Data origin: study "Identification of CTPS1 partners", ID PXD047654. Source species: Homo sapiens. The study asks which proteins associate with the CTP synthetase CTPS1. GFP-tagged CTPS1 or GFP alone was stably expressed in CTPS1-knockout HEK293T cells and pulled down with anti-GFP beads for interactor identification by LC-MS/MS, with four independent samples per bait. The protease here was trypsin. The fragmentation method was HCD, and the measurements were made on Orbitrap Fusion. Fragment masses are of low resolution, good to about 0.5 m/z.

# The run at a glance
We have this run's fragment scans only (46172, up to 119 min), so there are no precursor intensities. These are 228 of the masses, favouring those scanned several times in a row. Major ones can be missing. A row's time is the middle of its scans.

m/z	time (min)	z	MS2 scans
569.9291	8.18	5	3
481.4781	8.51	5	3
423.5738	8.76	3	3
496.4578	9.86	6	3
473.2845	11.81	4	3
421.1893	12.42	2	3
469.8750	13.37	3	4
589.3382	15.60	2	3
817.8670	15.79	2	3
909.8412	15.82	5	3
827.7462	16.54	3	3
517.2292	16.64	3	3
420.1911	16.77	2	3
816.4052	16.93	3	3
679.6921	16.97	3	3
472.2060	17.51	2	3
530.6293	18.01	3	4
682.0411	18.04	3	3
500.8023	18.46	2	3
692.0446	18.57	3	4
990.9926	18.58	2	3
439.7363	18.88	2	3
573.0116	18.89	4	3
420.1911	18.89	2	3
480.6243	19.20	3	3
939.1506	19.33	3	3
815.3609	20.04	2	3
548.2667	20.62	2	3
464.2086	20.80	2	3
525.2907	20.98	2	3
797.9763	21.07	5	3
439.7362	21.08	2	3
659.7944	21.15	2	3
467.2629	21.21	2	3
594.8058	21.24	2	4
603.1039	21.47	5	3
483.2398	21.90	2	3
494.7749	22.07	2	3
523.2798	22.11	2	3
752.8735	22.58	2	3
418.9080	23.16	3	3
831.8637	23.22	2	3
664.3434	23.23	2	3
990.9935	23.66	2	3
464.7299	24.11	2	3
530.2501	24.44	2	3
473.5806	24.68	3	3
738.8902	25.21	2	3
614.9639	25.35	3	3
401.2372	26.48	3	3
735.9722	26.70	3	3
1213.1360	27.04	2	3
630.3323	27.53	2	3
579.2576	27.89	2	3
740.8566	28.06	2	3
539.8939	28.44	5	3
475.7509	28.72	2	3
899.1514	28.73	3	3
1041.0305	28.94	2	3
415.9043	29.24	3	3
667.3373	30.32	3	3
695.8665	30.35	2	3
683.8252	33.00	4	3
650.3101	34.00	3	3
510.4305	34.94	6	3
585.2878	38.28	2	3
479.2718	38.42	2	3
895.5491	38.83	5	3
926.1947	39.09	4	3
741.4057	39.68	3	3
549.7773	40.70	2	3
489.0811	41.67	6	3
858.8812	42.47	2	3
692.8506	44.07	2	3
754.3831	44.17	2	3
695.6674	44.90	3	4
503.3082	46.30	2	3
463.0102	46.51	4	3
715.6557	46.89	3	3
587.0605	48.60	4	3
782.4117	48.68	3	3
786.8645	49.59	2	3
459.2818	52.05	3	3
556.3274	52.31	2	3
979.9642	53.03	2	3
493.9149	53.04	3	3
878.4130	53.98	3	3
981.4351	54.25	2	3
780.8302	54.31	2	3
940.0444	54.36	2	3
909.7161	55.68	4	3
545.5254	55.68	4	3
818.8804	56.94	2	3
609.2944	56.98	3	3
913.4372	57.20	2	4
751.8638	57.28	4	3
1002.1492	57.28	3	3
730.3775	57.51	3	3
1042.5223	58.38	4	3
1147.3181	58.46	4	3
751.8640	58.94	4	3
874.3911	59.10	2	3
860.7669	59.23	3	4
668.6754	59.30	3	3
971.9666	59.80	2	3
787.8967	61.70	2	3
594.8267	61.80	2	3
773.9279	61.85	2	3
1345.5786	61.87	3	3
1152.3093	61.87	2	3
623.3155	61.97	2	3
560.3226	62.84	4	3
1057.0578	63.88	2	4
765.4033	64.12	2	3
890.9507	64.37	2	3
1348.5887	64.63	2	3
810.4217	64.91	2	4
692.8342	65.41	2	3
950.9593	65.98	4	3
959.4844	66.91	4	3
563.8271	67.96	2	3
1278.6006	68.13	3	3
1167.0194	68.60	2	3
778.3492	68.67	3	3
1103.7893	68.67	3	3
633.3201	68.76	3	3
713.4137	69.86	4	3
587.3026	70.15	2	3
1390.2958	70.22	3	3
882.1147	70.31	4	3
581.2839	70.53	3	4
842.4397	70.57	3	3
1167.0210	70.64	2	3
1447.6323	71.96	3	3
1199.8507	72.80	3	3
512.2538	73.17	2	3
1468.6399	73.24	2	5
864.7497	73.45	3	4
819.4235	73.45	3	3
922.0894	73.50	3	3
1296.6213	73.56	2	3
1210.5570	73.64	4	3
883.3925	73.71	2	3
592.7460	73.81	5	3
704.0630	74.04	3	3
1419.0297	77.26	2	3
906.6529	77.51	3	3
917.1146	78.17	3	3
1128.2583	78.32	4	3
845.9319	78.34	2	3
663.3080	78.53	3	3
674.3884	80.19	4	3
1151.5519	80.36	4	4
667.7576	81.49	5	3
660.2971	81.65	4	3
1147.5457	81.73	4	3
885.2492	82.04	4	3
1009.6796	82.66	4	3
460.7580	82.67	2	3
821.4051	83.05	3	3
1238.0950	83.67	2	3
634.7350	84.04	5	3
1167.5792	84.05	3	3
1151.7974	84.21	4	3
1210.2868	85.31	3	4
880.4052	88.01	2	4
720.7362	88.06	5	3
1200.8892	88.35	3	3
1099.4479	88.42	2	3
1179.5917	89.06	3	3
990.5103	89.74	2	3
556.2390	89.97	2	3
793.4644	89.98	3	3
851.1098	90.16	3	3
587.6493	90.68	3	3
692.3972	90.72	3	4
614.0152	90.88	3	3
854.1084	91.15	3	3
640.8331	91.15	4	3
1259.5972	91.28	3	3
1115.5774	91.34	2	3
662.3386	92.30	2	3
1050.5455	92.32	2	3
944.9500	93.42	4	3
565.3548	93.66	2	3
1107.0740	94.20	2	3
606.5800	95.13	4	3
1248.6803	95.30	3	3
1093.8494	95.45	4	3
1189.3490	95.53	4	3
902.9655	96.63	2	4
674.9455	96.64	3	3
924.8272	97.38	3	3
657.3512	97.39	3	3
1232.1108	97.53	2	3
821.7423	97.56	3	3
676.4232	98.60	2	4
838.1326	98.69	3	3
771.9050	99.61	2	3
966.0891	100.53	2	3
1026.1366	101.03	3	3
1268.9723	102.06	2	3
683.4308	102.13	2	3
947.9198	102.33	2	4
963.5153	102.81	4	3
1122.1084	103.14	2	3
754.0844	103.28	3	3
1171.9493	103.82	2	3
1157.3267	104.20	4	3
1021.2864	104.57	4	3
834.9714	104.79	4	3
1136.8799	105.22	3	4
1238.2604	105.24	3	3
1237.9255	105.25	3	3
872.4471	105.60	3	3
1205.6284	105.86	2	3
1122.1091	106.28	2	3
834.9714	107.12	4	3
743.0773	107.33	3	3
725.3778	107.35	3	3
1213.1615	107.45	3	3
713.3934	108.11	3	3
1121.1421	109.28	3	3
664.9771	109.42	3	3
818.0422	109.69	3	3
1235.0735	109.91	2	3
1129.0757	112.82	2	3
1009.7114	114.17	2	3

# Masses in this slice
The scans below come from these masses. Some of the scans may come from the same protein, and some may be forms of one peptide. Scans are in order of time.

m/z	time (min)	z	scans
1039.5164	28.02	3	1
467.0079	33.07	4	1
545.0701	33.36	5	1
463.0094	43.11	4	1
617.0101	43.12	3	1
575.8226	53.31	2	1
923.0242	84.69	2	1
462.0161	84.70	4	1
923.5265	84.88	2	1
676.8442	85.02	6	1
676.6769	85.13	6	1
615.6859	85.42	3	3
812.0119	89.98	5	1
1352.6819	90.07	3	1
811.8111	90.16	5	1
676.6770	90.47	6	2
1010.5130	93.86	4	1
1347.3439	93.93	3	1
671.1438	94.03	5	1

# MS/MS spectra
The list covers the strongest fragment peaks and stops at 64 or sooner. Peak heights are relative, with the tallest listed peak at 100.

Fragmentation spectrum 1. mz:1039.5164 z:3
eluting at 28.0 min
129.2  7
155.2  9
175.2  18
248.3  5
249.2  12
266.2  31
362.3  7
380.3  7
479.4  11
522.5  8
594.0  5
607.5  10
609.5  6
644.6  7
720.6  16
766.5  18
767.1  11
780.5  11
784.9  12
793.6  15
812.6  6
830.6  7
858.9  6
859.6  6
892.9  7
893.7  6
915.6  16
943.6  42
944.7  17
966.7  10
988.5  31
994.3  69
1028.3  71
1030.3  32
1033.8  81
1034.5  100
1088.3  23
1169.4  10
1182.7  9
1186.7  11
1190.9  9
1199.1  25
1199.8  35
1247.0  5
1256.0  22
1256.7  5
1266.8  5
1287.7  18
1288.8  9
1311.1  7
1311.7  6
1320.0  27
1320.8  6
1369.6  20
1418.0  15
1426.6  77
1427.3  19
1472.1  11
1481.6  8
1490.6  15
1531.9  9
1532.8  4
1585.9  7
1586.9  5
Best hit: HQNVQLPREGQEDQGLTKDYGNSPLHR
ID confidence: 99%
Protein: Polypyrimidine tract-binding protein 1 (PTBP1, P26599)
Ions assigned: y1 = 175.2, b2-H2O = 248.3, b2-NH3 = 249.2, b2 = 266.2, b3 = 380.3, b4 = 479.4, y4 = 522.5, y10(2+) = 594.0, b5 = 607.5, y5 = 609.5, b6 or y13-H2O(2+) = 720.6, b13(2+) = 766.5, y7 = 780.5, y14(2+) = 793.6, b14(2+) = 830.6, b15(2+) = 858.9, y16(2+) or b16(2+) = 915.6, y8 = 943.6, y8+i = 944.7, y26(3+) = 994.3, b18(2+) = 1030.3, prec-H2O(3+) = 1033.8, b20(2+) = 1169.4, y10 = 1186.7, y21(2+) = 1199.1, y22(2+) = 1256.0, y11 or b11 = 1287.7, y23(2+) = 1320.0, y24(2+) = 1369.6, y25(2+) = 1426.6, b26(2+) = 1472.1, y26(2+) = 1490.6, b13 = 1531.9, b13+i = 1532.8, y14 = 1585.9, y14+i = 1586.9

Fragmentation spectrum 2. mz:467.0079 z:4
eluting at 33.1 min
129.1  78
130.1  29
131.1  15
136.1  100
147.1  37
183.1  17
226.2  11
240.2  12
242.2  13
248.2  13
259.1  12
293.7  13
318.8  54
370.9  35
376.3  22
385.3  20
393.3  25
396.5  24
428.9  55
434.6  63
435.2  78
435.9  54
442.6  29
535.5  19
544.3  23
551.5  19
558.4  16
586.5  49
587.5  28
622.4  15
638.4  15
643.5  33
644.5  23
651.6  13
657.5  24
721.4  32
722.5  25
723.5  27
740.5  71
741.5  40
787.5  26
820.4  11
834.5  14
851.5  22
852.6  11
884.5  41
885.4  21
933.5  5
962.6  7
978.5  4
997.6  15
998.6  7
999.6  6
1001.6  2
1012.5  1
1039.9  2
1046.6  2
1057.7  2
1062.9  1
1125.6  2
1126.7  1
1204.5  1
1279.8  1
Best hit: YGM(+15.99)RFNVIQPGPIKTK
ID confidence: 99%
Protein: 2,4-dienoyl-CoA reductase [(3E)-enoyl-CoA-producing], mitochondrial (DECR1, Q16698)
Ions assigned: y1-H2O = 129.1, immonium Y = 136.1, y1 = 147.1, y2 = 248.2, y5(2+) = 293.7, y7(2+) = 370.9, y3 = 376.3, y8(2+) = 435.2, y5 = 586.5, y6 = 643.5, y7-NH3 = 723.5, y7 = 740.5, y7+i = 741.5, b7 = 884.5, b7+i = 885.4, b8 = 997.6, b8+i = 998.6, b9 = 1125.6, b9+i = 1126.7

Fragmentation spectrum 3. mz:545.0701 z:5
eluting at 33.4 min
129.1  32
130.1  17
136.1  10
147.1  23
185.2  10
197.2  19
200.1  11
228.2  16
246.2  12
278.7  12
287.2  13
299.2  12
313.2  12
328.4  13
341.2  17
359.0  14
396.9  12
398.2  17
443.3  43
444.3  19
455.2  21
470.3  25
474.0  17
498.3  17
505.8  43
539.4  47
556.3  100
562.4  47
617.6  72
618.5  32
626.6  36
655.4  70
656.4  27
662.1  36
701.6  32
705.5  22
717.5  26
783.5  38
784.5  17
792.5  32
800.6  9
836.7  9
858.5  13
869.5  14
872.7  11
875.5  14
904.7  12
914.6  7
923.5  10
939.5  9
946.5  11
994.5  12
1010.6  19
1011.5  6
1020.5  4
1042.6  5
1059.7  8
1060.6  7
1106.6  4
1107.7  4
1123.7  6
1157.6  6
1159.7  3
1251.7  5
Best hit: KENALVQMADGNQAQLAM(+15.99)SHLNGHK
ID confidence: 99%
Protein: Polypyrimidine tract-binding protein 1 (PTBP1, P26599)
Ions assigned: y1-H2O = 129.1, y1 = 147.1, y4(2+) = 228.2, b5(2+) = 278.7, b6(2+) = 328.4, y3 = 341.2, y7(2+) = 396.9, b4 = 443.3, y4 = 455.2, y8(2+) = 470.3, y9(2+) = 505.8, b5-NH3 = 539.4, b5 = 556.3, y10(2+) = 562.4, y11(2+) = 626.6, b6 = 655.4, b6+i = 656.4, y12(2+) = 662.1, y6 = 705.5, b7 = 783.5, b7+i = 784.5, y7 = 792.5, y17(2+) = 904.7, b8 = 914.6, y8 = 939.5, y9 = 1010.6, y9+i = 1011.5, y10-NH3 = 1106.6, y10 = 1123.7, b11 = 1157.6, y11 = 1251.7

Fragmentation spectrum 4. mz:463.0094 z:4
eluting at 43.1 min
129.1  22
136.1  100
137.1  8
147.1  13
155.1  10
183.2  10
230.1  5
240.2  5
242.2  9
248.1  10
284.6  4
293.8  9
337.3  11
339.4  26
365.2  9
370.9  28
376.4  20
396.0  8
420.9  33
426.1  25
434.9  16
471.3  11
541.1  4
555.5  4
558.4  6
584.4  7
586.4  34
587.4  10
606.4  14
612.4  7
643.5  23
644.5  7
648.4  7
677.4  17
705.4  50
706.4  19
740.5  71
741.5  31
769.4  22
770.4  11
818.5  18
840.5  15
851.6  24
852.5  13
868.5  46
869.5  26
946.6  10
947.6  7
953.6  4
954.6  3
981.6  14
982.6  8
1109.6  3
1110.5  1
Compared with scan 2, this peptide measures about 15.99 Da lighter. Shared peaks include scan 2's y1, y2, y3, y5, y5(2+), y6, y7 and y7(2+). Shifted by that mass: scan 2's b7 to 868.5, b9 to 1109.6.
Best hit: YGMRFNVIQPGPIKTK
ID confidence: 99%
Protein: 2,4-dienoyl-CoA reductase [(3E)-enoyl-CoA-producing], mitochondrial (DECR1, Q16698)
Ions assigned: y1-H2O = 129.1, immonium Y = 136.1, y1 = 147.1, y2-H2O = 230.1, y2 = 248.1, y5(2+) = 293.8, y7(2+) = 370.9, y3 = 376.4, y8(2+) or b7(2+) = 434.9, y4-H2O = 471.3, y10(2+) = 541.1, b9(2+) = 555.5, y5 = 586.4, y5+i = 587.4, y6 = 643.5, y6+i = 644.5, y7 = 740.5, y7+i = 741.5, b6 = 769.4, b6+i = 770.4, a7 = 840.5, b7 = 868.5, b7+i = 869.5, b8 or y9 = 981.6, b9 = 1109.6, b9+i = 1110.5

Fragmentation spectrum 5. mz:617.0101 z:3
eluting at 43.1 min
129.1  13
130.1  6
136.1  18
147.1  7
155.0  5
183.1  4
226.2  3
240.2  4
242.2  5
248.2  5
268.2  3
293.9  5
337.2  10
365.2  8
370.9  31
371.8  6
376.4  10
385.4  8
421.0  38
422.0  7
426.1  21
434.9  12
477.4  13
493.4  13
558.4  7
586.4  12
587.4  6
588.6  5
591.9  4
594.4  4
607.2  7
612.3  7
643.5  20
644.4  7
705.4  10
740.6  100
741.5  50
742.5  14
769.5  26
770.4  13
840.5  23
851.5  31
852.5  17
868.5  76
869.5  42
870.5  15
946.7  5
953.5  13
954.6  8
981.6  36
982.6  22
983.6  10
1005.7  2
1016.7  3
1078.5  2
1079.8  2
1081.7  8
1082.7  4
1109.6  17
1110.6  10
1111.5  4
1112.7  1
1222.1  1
Same neutral mass as scan 4, at another charge and at about the same time. The peaks in common include scan 4's y1, y2, y3, y5, y5(2+), y6, y7 and y7(2+).
Best hit: YGMRFNVIQPGPIKTK
ID confidence: 99%
Protein: 2,4-dienoyl-CoA reductase [(3E)-enoyl-CoA-producing], mitochondrial (DECR1, Q16698)
Ions assigned: y1-H2O = 129.1, immonium Y = 136.1, y1 = 147.1, y2 = 248.2, y5(2+) = 293.9, y7(2+) = 370.9, y3 = 376.4, b6(2+) = 385.4, y8(2+) or b7(2+) = 434.9, y5 = 586.4, y5+i = 587.4, y6 = 643.5, y6+i = 644.4, y7 = 740.6, y7+i = 741.5, b6 = 769.5, b6+i = 770.4, a7 = 840.5, b7 = 868.5, b7+i = 869.5, a8 = 953.5, b8 or y9 = 981.6, b9 = 1109.6, b9+i = 1110.6

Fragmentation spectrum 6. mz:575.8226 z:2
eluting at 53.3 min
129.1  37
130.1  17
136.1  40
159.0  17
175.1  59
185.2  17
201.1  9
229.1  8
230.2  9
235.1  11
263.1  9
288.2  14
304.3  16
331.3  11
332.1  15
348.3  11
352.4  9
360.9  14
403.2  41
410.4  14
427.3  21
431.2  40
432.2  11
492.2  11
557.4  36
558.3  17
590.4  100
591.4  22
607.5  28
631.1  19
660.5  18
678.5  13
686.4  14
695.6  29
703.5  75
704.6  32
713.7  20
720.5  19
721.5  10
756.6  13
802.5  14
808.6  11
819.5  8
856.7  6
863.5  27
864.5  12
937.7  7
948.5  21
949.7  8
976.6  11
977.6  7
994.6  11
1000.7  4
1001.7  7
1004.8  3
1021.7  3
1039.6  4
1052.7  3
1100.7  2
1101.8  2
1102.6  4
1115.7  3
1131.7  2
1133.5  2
Best hit: (-17.03)-QGYVIYRIR
ID confidence: 99%
Protein: Large ribosomal subunit protein eL15 (RPL15, P61313)
Ions assigned: immonium Y = 136.1, y1 = 175.1, y2 = 288.2, a3 or y4(2+) = 304.3, b3 = 332.1, y5(2+) = 360.9, y6(2+) = 410.4, y3-NH3 = 427.3, b4 = 431.2, b4+i = 432.2, y4-NH3 = 590.4, y4-NH3+i = 591.4, y4 = 607.5, y5-NH3 = 703.5, y5-NH3+i = 704.6, y5 = 720.5, y5+i = 721.5, y6-NH3 = 802.5, y6 = 819.5, b7 = 863.5, b7+i = 864.5, b8 = 976.6, b8+i = 977.6, y8-H2O = 1021.7, y8 = 1039.6

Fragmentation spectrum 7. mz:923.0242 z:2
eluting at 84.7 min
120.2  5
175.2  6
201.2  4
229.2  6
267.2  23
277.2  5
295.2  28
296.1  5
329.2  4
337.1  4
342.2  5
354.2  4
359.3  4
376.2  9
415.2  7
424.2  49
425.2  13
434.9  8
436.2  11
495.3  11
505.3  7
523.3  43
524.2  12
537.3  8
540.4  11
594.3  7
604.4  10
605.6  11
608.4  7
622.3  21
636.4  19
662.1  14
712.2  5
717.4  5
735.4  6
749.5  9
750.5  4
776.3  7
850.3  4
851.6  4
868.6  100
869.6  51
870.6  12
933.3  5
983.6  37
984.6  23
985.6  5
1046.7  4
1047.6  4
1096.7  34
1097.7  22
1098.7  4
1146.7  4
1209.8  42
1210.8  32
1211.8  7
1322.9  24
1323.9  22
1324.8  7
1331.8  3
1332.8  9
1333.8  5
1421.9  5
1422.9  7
Best hit: FFEVILIDPFHKAIR
ID confidence: 99%
Protein: Large ribosomal subunit protein eL15 (RPL15, P61313)
Ions assigned: y1 = 175.2, a2 = 267.2, b2-H2O = 277.2, b2 = 295.2, y3-NH3 = 342.2, y3 = 359.3, b3 = 424.2, b3+i = 425.2, y7(2+) = 434.9, a4 = 495.3, b4-H2O = 505.3, b4 = 523.3, b4+i = 524.2, y10(2+) = 605.6, a5 = 608.4, b5 = 636.4, y11(2+) = 662.1, b6 = 749.5, b6+i = 750.5, y7-NH3 = 851.6, y7 = 868.6, y7+i = 869.6, y8 = 983.6, y8+i = 984.6, a9 = 1046.7, y9 = 1096.7, y9+i = 1097.7, y10 = 1209.8, y10+i = 1210.8, y11 = 1322.9, y11+i = 1323.9, y12 = 1421.9

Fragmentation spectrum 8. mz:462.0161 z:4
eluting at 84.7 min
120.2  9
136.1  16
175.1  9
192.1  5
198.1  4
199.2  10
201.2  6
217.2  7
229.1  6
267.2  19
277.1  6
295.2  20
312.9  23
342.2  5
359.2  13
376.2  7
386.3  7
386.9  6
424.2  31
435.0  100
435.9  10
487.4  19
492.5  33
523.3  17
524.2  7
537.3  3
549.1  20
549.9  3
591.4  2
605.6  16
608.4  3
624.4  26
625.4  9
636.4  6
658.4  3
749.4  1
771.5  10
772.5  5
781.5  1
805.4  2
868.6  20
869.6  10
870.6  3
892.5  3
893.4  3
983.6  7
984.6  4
Same neutral mass as scan 7, in a different charge state and at about the same time. The peaks in common include scan 7's b5, b6, y1, y3, y7, y7(2+), y8 and y10(2+).
Best hit: FFEVILIDPFHKAIR
ID confidence: 99%
Protein: Large ribosomal subunit protein eL15 (RPL15, P61313)
Ions assigned: y1 = 175.1, a2 = 267.2, b2-H2O = 277.1, b2 = 295.2, y5(2+) = 312.9, y3-NH3 = 342.2, y3 = 359.2, y6(2+) = 386.3, b3 = 424.2, y7(2+) = 435.0, y4 = 487.4, y8(2+) = 492.5, b4 = 523.3, b4+i = 524.2, y9(2+) = 549.1, y10(2+) = 605.6, a5 = 608.4, y5 = 624.4, y5+i = 625.4, b5 = 636.4, b6 = 749.4, y6 = 771.5, y6+i = 772.5, y7 = 868.6, y7+i = 869.6, y8 = 983.6, y8+i = 984.6

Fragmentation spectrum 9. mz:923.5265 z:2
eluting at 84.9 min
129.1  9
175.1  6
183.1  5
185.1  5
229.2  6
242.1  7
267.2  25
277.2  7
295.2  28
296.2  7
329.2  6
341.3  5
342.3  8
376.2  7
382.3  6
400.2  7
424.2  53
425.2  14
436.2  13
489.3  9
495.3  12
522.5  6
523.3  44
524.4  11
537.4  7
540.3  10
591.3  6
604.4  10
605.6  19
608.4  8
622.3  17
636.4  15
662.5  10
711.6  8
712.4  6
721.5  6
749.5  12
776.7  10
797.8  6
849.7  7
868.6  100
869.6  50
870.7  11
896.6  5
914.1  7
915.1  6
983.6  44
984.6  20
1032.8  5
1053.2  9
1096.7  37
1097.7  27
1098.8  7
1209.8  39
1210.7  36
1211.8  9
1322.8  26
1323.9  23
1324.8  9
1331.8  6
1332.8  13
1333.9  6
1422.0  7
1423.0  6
Best hit: FFEVILIDPFHKAIR as its M+1 isotope
ID confidence: 99%
Protein: Large ribosomal subunit protein eL15 (RPL15, P61313)
Ions assigned: y1 = 175.1, a2 = 267.2, b2-H2O = 277.2, b2 = 295.2, y3-H2O = 341.3, y3-NH3 = 342.3, b3 = 424.2, b3+i = 425.2, a4 = 495.3, b4 = 523.3, b4+i = 524.4, y10(2+) = 605.6, a5 = 608.4, b5 = 636.4, y12(2+) = 711.6, a6 = 721.5, b6 = 749.5, y14(2+) = 849.7, y7 = 868.6, y7+i = 869.6, prec-H2O(2+) = 914.1, y8 = 983.6, y8+i = 984.6, y9 = 1096.7, y9+i = 1097.7, y10 = 1209.8, y10+i = 1210.7, y11 = 1322.8, y11+i = 1323.9, y12 = 1422.0, y12+i = 1423.0

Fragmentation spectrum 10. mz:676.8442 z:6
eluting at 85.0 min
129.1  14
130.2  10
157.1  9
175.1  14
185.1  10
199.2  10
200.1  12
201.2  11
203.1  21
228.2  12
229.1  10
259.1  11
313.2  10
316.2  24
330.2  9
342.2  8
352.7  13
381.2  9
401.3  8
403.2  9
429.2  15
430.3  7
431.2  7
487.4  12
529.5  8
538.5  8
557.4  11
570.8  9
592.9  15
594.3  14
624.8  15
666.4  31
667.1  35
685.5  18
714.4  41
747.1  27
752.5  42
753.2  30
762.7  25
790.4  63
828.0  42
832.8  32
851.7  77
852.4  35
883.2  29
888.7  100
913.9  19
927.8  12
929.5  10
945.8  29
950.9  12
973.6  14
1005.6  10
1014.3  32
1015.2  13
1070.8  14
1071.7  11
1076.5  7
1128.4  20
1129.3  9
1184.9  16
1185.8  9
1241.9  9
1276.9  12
Best hit: MALIQM(+15.99)GSVEEAVQALIDLHNHDLGENHHLRVSFSK as its M+1 isotope
ID confidence: 90%
Protein: Polypyrimidine tract-binding protein 1 (PTBP1, P26599)
Ions assigned: y1-H2O = 129.1, a2 = 175.1, b2-H2O = 185.1, b2 = 203.1, b3 = 316.2, y3 = 381.2, a4 = 401.3, b4 = 429.2, y8(2+) = 487.4, b5 = 557.4, y18(3+) = 714.4, y19(3+) or b14(2+) = 752.5, y20(3+) = 790.4, y21(3+) = 828.0, y22(3+) = 851.7, y15(2+) = 888.7, b9-H2O = 929.5, y16(2+) = 945.8, y8 = 973.6, y18(2+) = 1070.8, b10 = 1076.5, y19(2+) = 1128.4, y20(2+) = 1184.9, y22(2+) = 1276.9

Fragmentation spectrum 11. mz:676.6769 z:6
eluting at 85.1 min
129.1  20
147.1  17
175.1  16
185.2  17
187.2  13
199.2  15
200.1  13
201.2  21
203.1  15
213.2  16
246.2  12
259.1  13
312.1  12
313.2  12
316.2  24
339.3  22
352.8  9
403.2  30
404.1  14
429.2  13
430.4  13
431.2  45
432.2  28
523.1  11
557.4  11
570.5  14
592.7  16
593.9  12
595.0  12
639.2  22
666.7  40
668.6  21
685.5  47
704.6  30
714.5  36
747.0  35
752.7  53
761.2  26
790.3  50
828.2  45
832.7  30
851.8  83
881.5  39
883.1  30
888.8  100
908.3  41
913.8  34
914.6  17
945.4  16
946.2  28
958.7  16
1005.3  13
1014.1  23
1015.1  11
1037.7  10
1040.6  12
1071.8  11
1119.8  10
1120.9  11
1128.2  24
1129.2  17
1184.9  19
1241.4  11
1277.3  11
Best hit: MALIQM(+15.99)GSVEEAVQALIDLHNHDLGENHHLRVSFSK
ID confidence: 90%
Protein: Polypyrimidine tract-binding protein 1 (PTBP1, P26599)
Ions assigned: y1-H2O = 129.1, y1 = 147.1, a2 = 175.1, b2-H2O = 185.2, b2 = 203.1, b3 = 316.2, b4 = 429.2, b5 = 557.4, y18(3+) = 714.5, y19(3+) = 752.7, y20(3+) = 790.3, y21(3+) = 828.2, y22(3+) = 851.8, b18(2+) = 958.7, y17(2+) = 1014.1, y19(2+) = 1128.2, y20(2+) = 1184.9, y21(2+) = 1241.4

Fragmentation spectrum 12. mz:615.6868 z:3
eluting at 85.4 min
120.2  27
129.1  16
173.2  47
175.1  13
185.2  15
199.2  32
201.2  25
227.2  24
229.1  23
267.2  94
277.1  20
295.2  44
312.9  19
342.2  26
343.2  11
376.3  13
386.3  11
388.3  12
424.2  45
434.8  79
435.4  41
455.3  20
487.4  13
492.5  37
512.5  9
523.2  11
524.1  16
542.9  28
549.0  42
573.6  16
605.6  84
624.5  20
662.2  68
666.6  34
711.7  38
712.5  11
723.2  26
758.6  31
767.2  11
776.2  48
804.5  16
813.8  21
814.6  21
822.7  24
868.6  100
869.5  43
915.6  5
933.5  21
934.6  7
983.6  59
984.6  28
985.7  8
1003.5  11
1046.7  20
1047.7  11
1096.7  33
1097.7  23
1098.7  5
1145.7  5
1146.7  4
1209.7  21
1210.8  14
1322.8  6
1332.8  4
The same neutral mass as scan 8, at another charge. The peaks in common include that scan's y5(2+), y6(2+), y7, y7(2+), y8, y8(2+), y9(2+) and y10(2+).
Best hit: FFEVILIDPFHKAIR
ID confidence: 99%
Protein: Large ribosomal subunit protein eL15 (RPL15, P61313)
Ions assigned: immonium F = 120.2, y1 = 175.1, a2 = 267.2, b2-H2O = 277.1, b2 = 295.2, y5(2+) = 312.9, y3-NH3 = 342.2, y6(2+) = 386.3, b3 = 424.2, y7(2+) = 434.8, y4 = 487.4, y8(2+) = 492.5, b4 = 523.2, y9(2+) = 549.0, y10(2+) = 605.6, y5 = 624.5, y11(2+) = 662.2, y12(2+) = 711.7, y13-H2O(2+) = 767.2, y13(2+) = 776.2, y7 = 868.6, y7+i = 869.5, y8 = 983.6, y8+i = 984.6, y9 = 1096.7, y9+i = 1097.7, y10 = 1209.7, y10+i = 1210.8, y11 = 1322.8

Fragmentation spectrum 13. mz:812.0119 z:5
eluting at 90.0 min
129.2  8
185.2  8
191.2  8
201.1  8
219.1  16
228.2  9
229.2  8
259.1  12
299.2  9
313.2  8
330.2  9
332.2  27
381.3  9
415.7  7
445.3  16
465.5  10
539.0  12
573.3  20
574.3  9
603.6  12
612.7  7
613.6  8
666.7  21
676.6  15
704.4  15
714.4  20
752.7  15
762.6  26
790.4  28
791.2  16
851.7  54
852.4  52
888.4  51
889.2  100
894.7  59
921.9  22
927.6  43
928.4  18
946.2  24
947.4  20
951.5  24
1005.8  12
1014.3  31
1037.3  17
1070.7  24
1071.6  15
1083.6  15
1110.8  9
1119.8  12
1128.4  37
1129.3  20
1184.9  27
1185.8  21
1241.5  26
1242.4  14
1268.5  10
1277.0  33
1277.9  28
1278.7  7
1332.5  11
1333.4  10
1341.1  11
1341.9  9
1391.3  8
Best hit: M(+15.99)ALIQMGSVEEAVQALIDLHNHDLGENHHLRVSFSK as its M+1 isotope
ID confidence: 80%
Alternative assignments: M(+15.99)ALIQMGSVEEAVQALIDLHN(+0.98)HDLGENHHLRVSFSK, 15%
Protein: Polypyrimidine tract-binding protein 1 (PTBP1, P26599)
Ions assigned (best match): y1-H2O = 129.2, b2-H2O = 201.1, b2 = 219.1, b3 = 332.2, y3 = 381.3, b4 = 445.3, b10(2+) = 539.0, b5 = 573.3, b5+i = 574.3, y10(2+) = 612.7, b6 = 704.4, y18(3+) = 714.4, y19(3+) or b14(2+) = 752.7, y13(2+) = 762.6, y20(3+) = 790.4, y22(3+) = 851.7, y15(2+) or y23-H2O(3+) = 888.4, y24(3+) = 927.6, y17(2+) = 1014.3, y27(3+) = 1037.3, y18(2+) = 1070.7, b20(2+) = 1083.6, y9 = 1110.8, y19(2+) = 1128.4, y20(2+) = 1184.9, y21(2+) = 1241.5, y22(2+) = 1277.0, y23(2+) = 1341.1

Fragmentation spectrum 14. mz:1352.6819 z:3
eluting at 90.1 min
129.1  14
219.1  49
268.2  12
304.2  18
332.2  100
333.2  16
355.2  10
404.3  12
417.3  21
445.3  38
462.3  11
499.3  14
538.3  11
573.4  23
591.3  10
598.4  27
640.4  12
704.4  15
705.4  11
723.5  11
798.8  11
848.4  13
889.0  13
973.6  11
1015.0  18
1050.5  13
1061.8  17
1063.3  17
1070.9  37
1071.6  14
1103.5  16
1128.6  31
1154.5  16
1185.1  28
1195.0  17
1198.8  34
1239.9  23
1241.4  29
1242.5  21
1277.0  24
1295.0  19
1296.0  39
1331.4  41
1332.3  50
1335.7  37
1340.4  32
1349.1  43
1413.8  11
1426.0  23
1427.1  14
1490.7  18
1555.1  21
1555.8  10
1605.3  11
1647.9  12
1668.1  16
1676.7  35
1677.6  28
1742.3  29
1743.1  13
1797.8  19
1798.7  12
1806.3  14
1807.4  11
Best hit: M(+15.99)ALIQMGSVEEAVQALIDLHNHDLGEN(+0.98)HHLRVSFSK
ID confidence: 75%
Alternative assignments: M(+15.99)ALIQMGSVEEAVQALIDLHN(+0.98)HDLGENHHLRVSFSK, 10%
Protein: Polypyrimidine tract-binding protein 1 (PTBP1, P26599)
Ions assigned (best match): y1-H2O = 129.1, b2 = 219.1, a3 = 304.2, b3 = 332.2, a4 = 417.3, b4 = 445.3, b5 = 573.4, b6 = 704.4, y6 = 723.5, b8 = 848.4, y15(2+) = 889.0, y8 = 973.6, y19(2+) = 1128.6, y20(2+) = 1185.1, y22(2+) = 1277.0, y23-H2O(2+) = 1332.3, y26(2+) = 1490.7, y28(2+) = 1605.3, y30(2+) = 1676.7, y31(2+) = 1742.3, y32(2+) = 1806.3

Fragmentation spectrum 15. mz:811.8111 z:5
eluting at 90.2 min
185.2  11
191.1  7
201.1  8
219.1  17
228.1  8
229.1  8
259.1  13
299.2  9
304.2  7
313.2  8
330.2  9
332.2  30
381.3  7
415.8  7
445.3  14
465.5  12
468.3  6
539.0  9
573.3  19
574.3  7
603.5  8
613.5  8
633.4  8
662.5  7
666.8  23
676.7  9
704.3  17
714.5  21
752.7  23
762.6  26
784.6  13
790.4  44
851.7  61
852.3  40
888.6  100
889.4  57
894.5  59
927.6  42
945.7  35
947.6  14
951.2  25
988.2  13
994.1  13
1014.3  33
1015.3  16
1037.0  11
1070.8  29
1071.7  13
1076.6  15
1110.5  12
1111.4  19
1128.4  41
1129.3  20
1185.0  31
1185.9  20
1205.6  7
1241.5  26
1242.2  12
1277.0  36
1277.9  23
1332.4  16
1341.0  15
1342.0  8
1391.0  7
The same neutral mass as scan 11, at another charge, but 5 min later. A modification may sit on another residue here, which would move the fragments between the two sites. The peaks in common include scan 11's y17(2+), y18(3+), y19(2+), y20(2+), y20(3+), y21(2+) and y22(3+).
Best hit: M(+15.99)ALIQMGSVEEAVQALIDLHNHDLGENHHLRVSFSK
ID confidence: 99%
Protein: Polypyrimidine tract-binding protein 1 (PTBP1, P26599)
Ions assigned: b2-H2O = 201.1, b2 = 219.1, a3 = 304.2, b3 = 332.2, y3 = 381.3, b4 = 445.3, y4 = 468.3, b10(2+) = 539.0, b5 = 573.3, b5+i = 574.3, b11(2+) = 603.5, b6 = 704.3, y18(3+) = 714.5, y19(3+) or b14(2+) = 752.7, y13(2+) = 762.6, y20(3+) = 790.4, y22(3+) = 851.7, y15(2+) = 888.6, y23(3+) = 894.5, y24(3+) = 927.6, y16(2+) = 945.7, b9 = 947.6, y25(3+) = 951.2, y26(3+) = 994.1, y17(2+) = 1014.3, y27(3+) = 1037.0, y18(2+) = 1070.8, b10 = 1076.6, y9 = 1110.5, y19(2+) = 1128.4, y20(2+) = 1185.0, b11 = 1205.6, y21(2+) = 1241.5, y22(2+) = 1277.0, y23(2+) = 1341.0

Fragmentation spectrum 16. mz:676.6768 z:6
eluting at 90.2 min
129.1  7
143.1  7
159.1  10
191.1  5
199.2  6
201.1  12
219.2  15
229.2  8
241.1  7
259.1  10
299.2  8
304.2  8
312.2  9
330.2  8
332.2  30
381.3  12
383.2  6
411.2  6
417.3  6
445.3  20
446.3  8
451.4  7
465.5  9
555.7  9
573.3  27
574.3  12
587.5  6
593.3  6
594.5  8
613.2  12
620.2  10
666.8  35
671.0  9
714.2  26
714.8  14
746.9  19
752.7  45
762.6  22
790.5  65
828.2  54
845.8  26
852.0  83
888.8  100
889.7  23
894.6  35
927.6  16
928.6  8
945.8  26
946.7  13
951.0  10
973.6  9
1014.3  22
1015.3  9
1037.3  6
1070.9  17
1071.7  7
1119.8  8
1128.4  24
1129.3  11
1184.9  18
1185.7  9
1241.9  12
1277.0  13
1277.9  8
Same precursor as scan 11, but 5 min later. A modification may sit on another residue here, which would move the fragments between the two sites. The peaks in common include that scan's y18(3+), y19(2+), y19(3+), y20(2+), y20(3+) and y21(3+).
Best hit: M(+15.99)ALIQMGSVEEAVQALIDLHNHDLGENHHLRVSFSK
ID confidence: 99%
Protein: Polypyrimidine tract-binding protein 1 (PTBP1, P26599)
Ions assigned: y1-H2O = 129.1, b2-H2O = 201.1, b2 = 219.2, a3 = 304.2, b3 = 332.2, y3 = 381.3, a4 = 417.3, b4 = 445.3, b4+i = 446.3, b5 = 573.3, b5+i = 574.3, y10(2+) = 613.2, y18(3+) = 714.2, y19(3+) = 752.7, y13(2+) = 762.6, y20(3+) = 790.5, y21(3+) = 828.2, y15(2+) = 888.8, y23(3+) = 894.6, y24(3+) = 927.6, y16(2+) = 945.8, y25(3+) = 951.0, y8 = 973.6, y18(2+) = 1070.9, y19(2+) = 1128.4, y20(2+) = 1184.9, y22(2+) = 1277.0

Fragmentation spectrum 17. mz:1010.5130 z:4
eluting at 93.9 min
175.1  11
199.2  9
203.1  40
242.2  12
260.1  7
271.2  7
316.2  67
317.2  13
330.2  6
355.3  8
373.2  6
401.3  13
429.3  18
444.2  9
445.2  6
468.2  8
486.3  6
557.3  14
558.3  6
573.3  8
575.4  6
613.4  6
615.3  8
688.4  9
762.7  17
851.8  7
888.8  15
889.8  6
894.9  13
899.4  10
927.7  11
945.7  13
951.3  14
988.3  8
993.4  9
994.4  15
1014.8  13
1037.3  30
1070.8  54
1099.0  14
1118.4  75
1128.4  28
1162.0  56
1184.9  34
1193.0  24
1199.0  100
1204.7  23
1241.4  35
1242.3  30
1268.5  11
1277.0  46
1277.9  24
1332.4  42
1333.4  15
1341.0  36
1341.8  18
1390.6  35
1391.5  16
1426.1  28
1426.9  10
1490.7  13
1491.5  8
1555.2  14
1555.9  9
Against scan 16, this peptide measures about 15.99 Da lighter. The peaks in common include scan 16's y13(2+), y16(2+), y18(2+), y19(2+), y20(2+) and y22(2+). Shifted by that mass: that scan's b2 to 203.1, b3 to 316.2, b4 to 429.3, b5 to 557.3.
Best hit: MALIQMGSVEEAVQALIDLHNHDLGENHHLRVSFSK
ID confidence: 99%
Protein: Polypyrimidine tract-binding protein 1 (PTBP1, P26599)
Ions assigned: a2 = 175.1, b2 = 203.1, b3 = 316.2, b7(2+) = 373.2, a4 = 401.3, b4 = 429.3, y4 = 468.2, b5 = 557.3, b5+i = 558.3, b6 = 688.4, y13(2+) = 762.7, y22(3+) = 851.8, y16(2+) = 945.7, y27(3+) = 1037.3, y18(2+) = 1070.8, y29(3+) = 1099.0, y19(2+) = 1128.4, y31(3+) = 1162.0, y20(2+) = 1184.9, y32(3+) = 1204.7, y21(2+) = 1241.4, y22(2+) = 1277.0, y23(2+) = 1341.0, b13-H2O = 1341.8, y24(2+) = 1390.6, y25(2+) = 1426.1, y26(2+) = 1490.7, y27(2+) = 1555.2

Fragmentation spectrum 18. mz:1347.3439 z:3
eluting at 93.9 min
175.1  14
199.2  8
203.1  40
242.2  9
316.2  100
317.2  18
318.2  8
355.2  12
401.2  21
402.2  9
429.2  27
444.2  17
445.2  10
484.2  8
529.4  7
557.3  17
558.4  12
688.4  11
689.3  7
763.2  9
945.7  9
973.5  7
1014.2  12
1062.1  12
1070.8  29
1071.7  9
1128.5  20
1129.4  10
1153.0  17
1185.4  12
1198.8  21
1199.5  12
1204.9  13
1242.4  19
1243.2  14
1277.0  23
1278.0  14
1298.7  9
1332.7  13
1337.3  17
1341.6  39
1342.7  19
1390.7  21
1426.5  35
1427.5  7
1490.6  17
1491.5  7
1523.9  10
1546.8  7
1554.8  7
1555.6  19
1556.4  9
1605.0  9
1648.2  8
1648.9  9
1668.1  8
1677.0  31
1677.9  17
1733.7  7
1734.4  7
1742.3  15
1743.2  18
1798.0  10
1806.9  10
Compared with scan 17, this peptide measures about 0.99 Da heavier. Shared peaks include scan 17's y19(2+), y20(2+), y22(2+), y24(2+), y25(2+), y26(2+), y27(2+) and y32(3+).
Best hit: MALIQMGSVEEAVQALIDLHN(+0.98)HDLGENHHLRVSFSK
ID confidence: 60%
Alternative assignments: MALIQMGSVEEAVQALIDLHNHDLGEN(+0.98)HHLRVSFSK, 30%
Protein: Polypyrimidine tract-binding protein 1 (PTBP1, P26599)
Ions assigned (best match): a2 = 175.1, b2 = 203.1, b3 = 316.2, a4 = 401.2, b4 = 429.2, a5 = 529.4, b5 = 557.3, b6 = 688.4, y8 = 973.5, y18-H2O(2+) = 1062.1, y19(2+) = 1128.5, y20(2+) = 1185.4, y32(3+) = 1204.9, y22(2+) = 1277.0, b35(3+) = 1298.7, y24(2+) = 1390.7, y25(2+) = 1426.5, y26(2+) = 1490.6, y13 = 1523.9, y27(2+) = 1555.6, y28(2+) = 1605.0, y29(2+) = 1648.2, y30-H2O(2+) = 1668.1, y30(2+) = 1677.0, y31(2+) = 1742.3

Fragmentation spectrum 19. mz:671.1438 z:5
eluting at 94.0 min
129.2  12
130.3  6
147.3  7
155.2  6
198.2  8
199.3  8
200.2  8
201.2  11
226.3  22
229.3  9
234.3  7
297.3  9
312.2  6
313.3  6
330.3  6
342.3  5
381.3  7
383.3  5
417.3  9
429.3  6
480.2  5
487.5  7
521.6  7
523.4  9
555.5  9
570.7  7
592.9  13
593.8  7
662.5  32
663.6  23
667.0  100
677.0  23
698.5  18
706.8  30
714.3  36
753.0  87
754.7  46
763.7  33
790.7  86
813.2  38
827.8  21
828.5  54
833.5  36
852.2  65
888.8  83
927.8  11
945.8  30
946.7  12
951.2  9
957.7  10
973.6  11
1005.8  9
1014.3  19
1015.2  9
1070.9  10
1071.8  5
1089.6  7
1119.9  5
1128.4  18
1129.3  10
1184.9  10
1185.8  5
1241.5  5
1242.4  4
Relative to scan 17, this peptide measures about 687.34 Da lighter. Recurring here: scan 17's y16(2+), y18(2+), y19(2+), y20(2+) and y21(2+).
Best hit: GSVEEAVQALIDLHNHDLGENHHLRVSFSK
ID confidence: 85%
Protein: Polypyrimidine tract-binding protein 1 (PTBP1, P26599)
Ions assigned: y1-H2O = 129.2, y1 = 147.3, y2 = 234.3, y3 = 381.3, y8(2+) = 487.5, y15(3+) = 592.9, b19(3+) = 667.0, y18(3+) = 714.3, y21(3+) = 827.8, y15(2+) = 888.8, y16(2+) = 945.8, y25(3+) = 951.2, y8 = 973.6, y17(2+) = 1014.3, y18(2+) = 1070.9, y19(2+) = 1128.4, y20(2+) = 1184.9, y21(2+) = 1241.5

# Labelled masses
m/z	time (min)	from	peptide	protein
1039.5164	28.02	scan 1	HQNVQLPREGQEDQGLTKDYGNSPLHR	PTBP1
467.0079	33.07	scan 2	YGM(+15.99)RFNVIQPGPIKTK	DECR1
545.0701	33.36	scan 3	KENALVQMADGNQAQLAM(+15.99)SHLNGHK	PTBP1
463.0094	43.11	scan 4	YGMRFNVIQPGPIKTK	DECR1
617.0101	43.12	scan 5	YGMRFNVIQPGPIKTK	DECR1
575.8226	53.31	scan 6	(-17.03)-QGYVIYRIR	RPL15
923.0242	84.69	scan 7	FFEVILIDPFHKAIR	RPL15
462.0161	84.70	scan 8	FFEVILIDPFHKAIR	RPL15
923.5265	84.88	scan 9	FFEVILIDPFHKAIR as its M+1 isotope	RPL15
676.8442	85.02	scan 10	MALIQM(+15.99)GSVEEAVQALIDLHNHDLGENHHLRVSFSK as its M+1 isotope	PTBP1
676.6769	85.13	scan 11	MALIQM(+15.99)GSVEEAVQALIDLHNHDLGENHHLRVSFSK	PTBP1
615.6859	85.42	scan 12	FFEVILIDPFHKAIR	RPL15
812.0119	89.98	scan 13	M(+15.99)ALIQMGSVEEAVQALIDLHNHDLGENHHLRVSFSK as its M+1 isotope (uncertain)	PTBP1
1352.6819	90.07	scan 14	M(+15.99)ALIQMGSVEEAVQALIDLHNHDLGEN(+0.98)HHLRVSFSK (uncertain)	PTBP1
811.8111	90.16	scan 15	M(+15.99)ALIQMGSVEEAVQALIDLHNHDLGENHHLRVSFSK	PTBP1
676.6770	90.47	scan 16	M(+15.99)ALIQMGSVEEAVQALIDLHNHDLGENHHLRVSFSK	PTBP1
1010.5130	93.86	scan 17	MALIQMGSVEEAVQALIDLHNHDLGENHHLRVSFSK	PTBP1
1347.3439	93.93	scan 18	MALIQMGSVEEAVQALIDLHN(+0.98)HDLGENHHLRVSFSK (site uncertain)	PTBP1
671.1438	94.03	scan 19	GSVEEAVQALIDLHNHDLGENHHLRVSFSK	PTBP1

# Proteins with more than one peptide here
- Scans 1, 3, 10, 11, 13, 14, 15, 16, 17, 18 and 19: 4 peptides of Polypyrimidine tract-binding protein 1 (PTBP1, P26599). These scans cover residues 400-424, 437-463 and 519-554 of its 557 residues.
- Scans 6, 7, 8, 9 and 12: 2 peptides of Large ribosomal subunit protein eL15 (RPL15, P61313). These scans cover residues 57-65 and 129-143 of its 204 residues.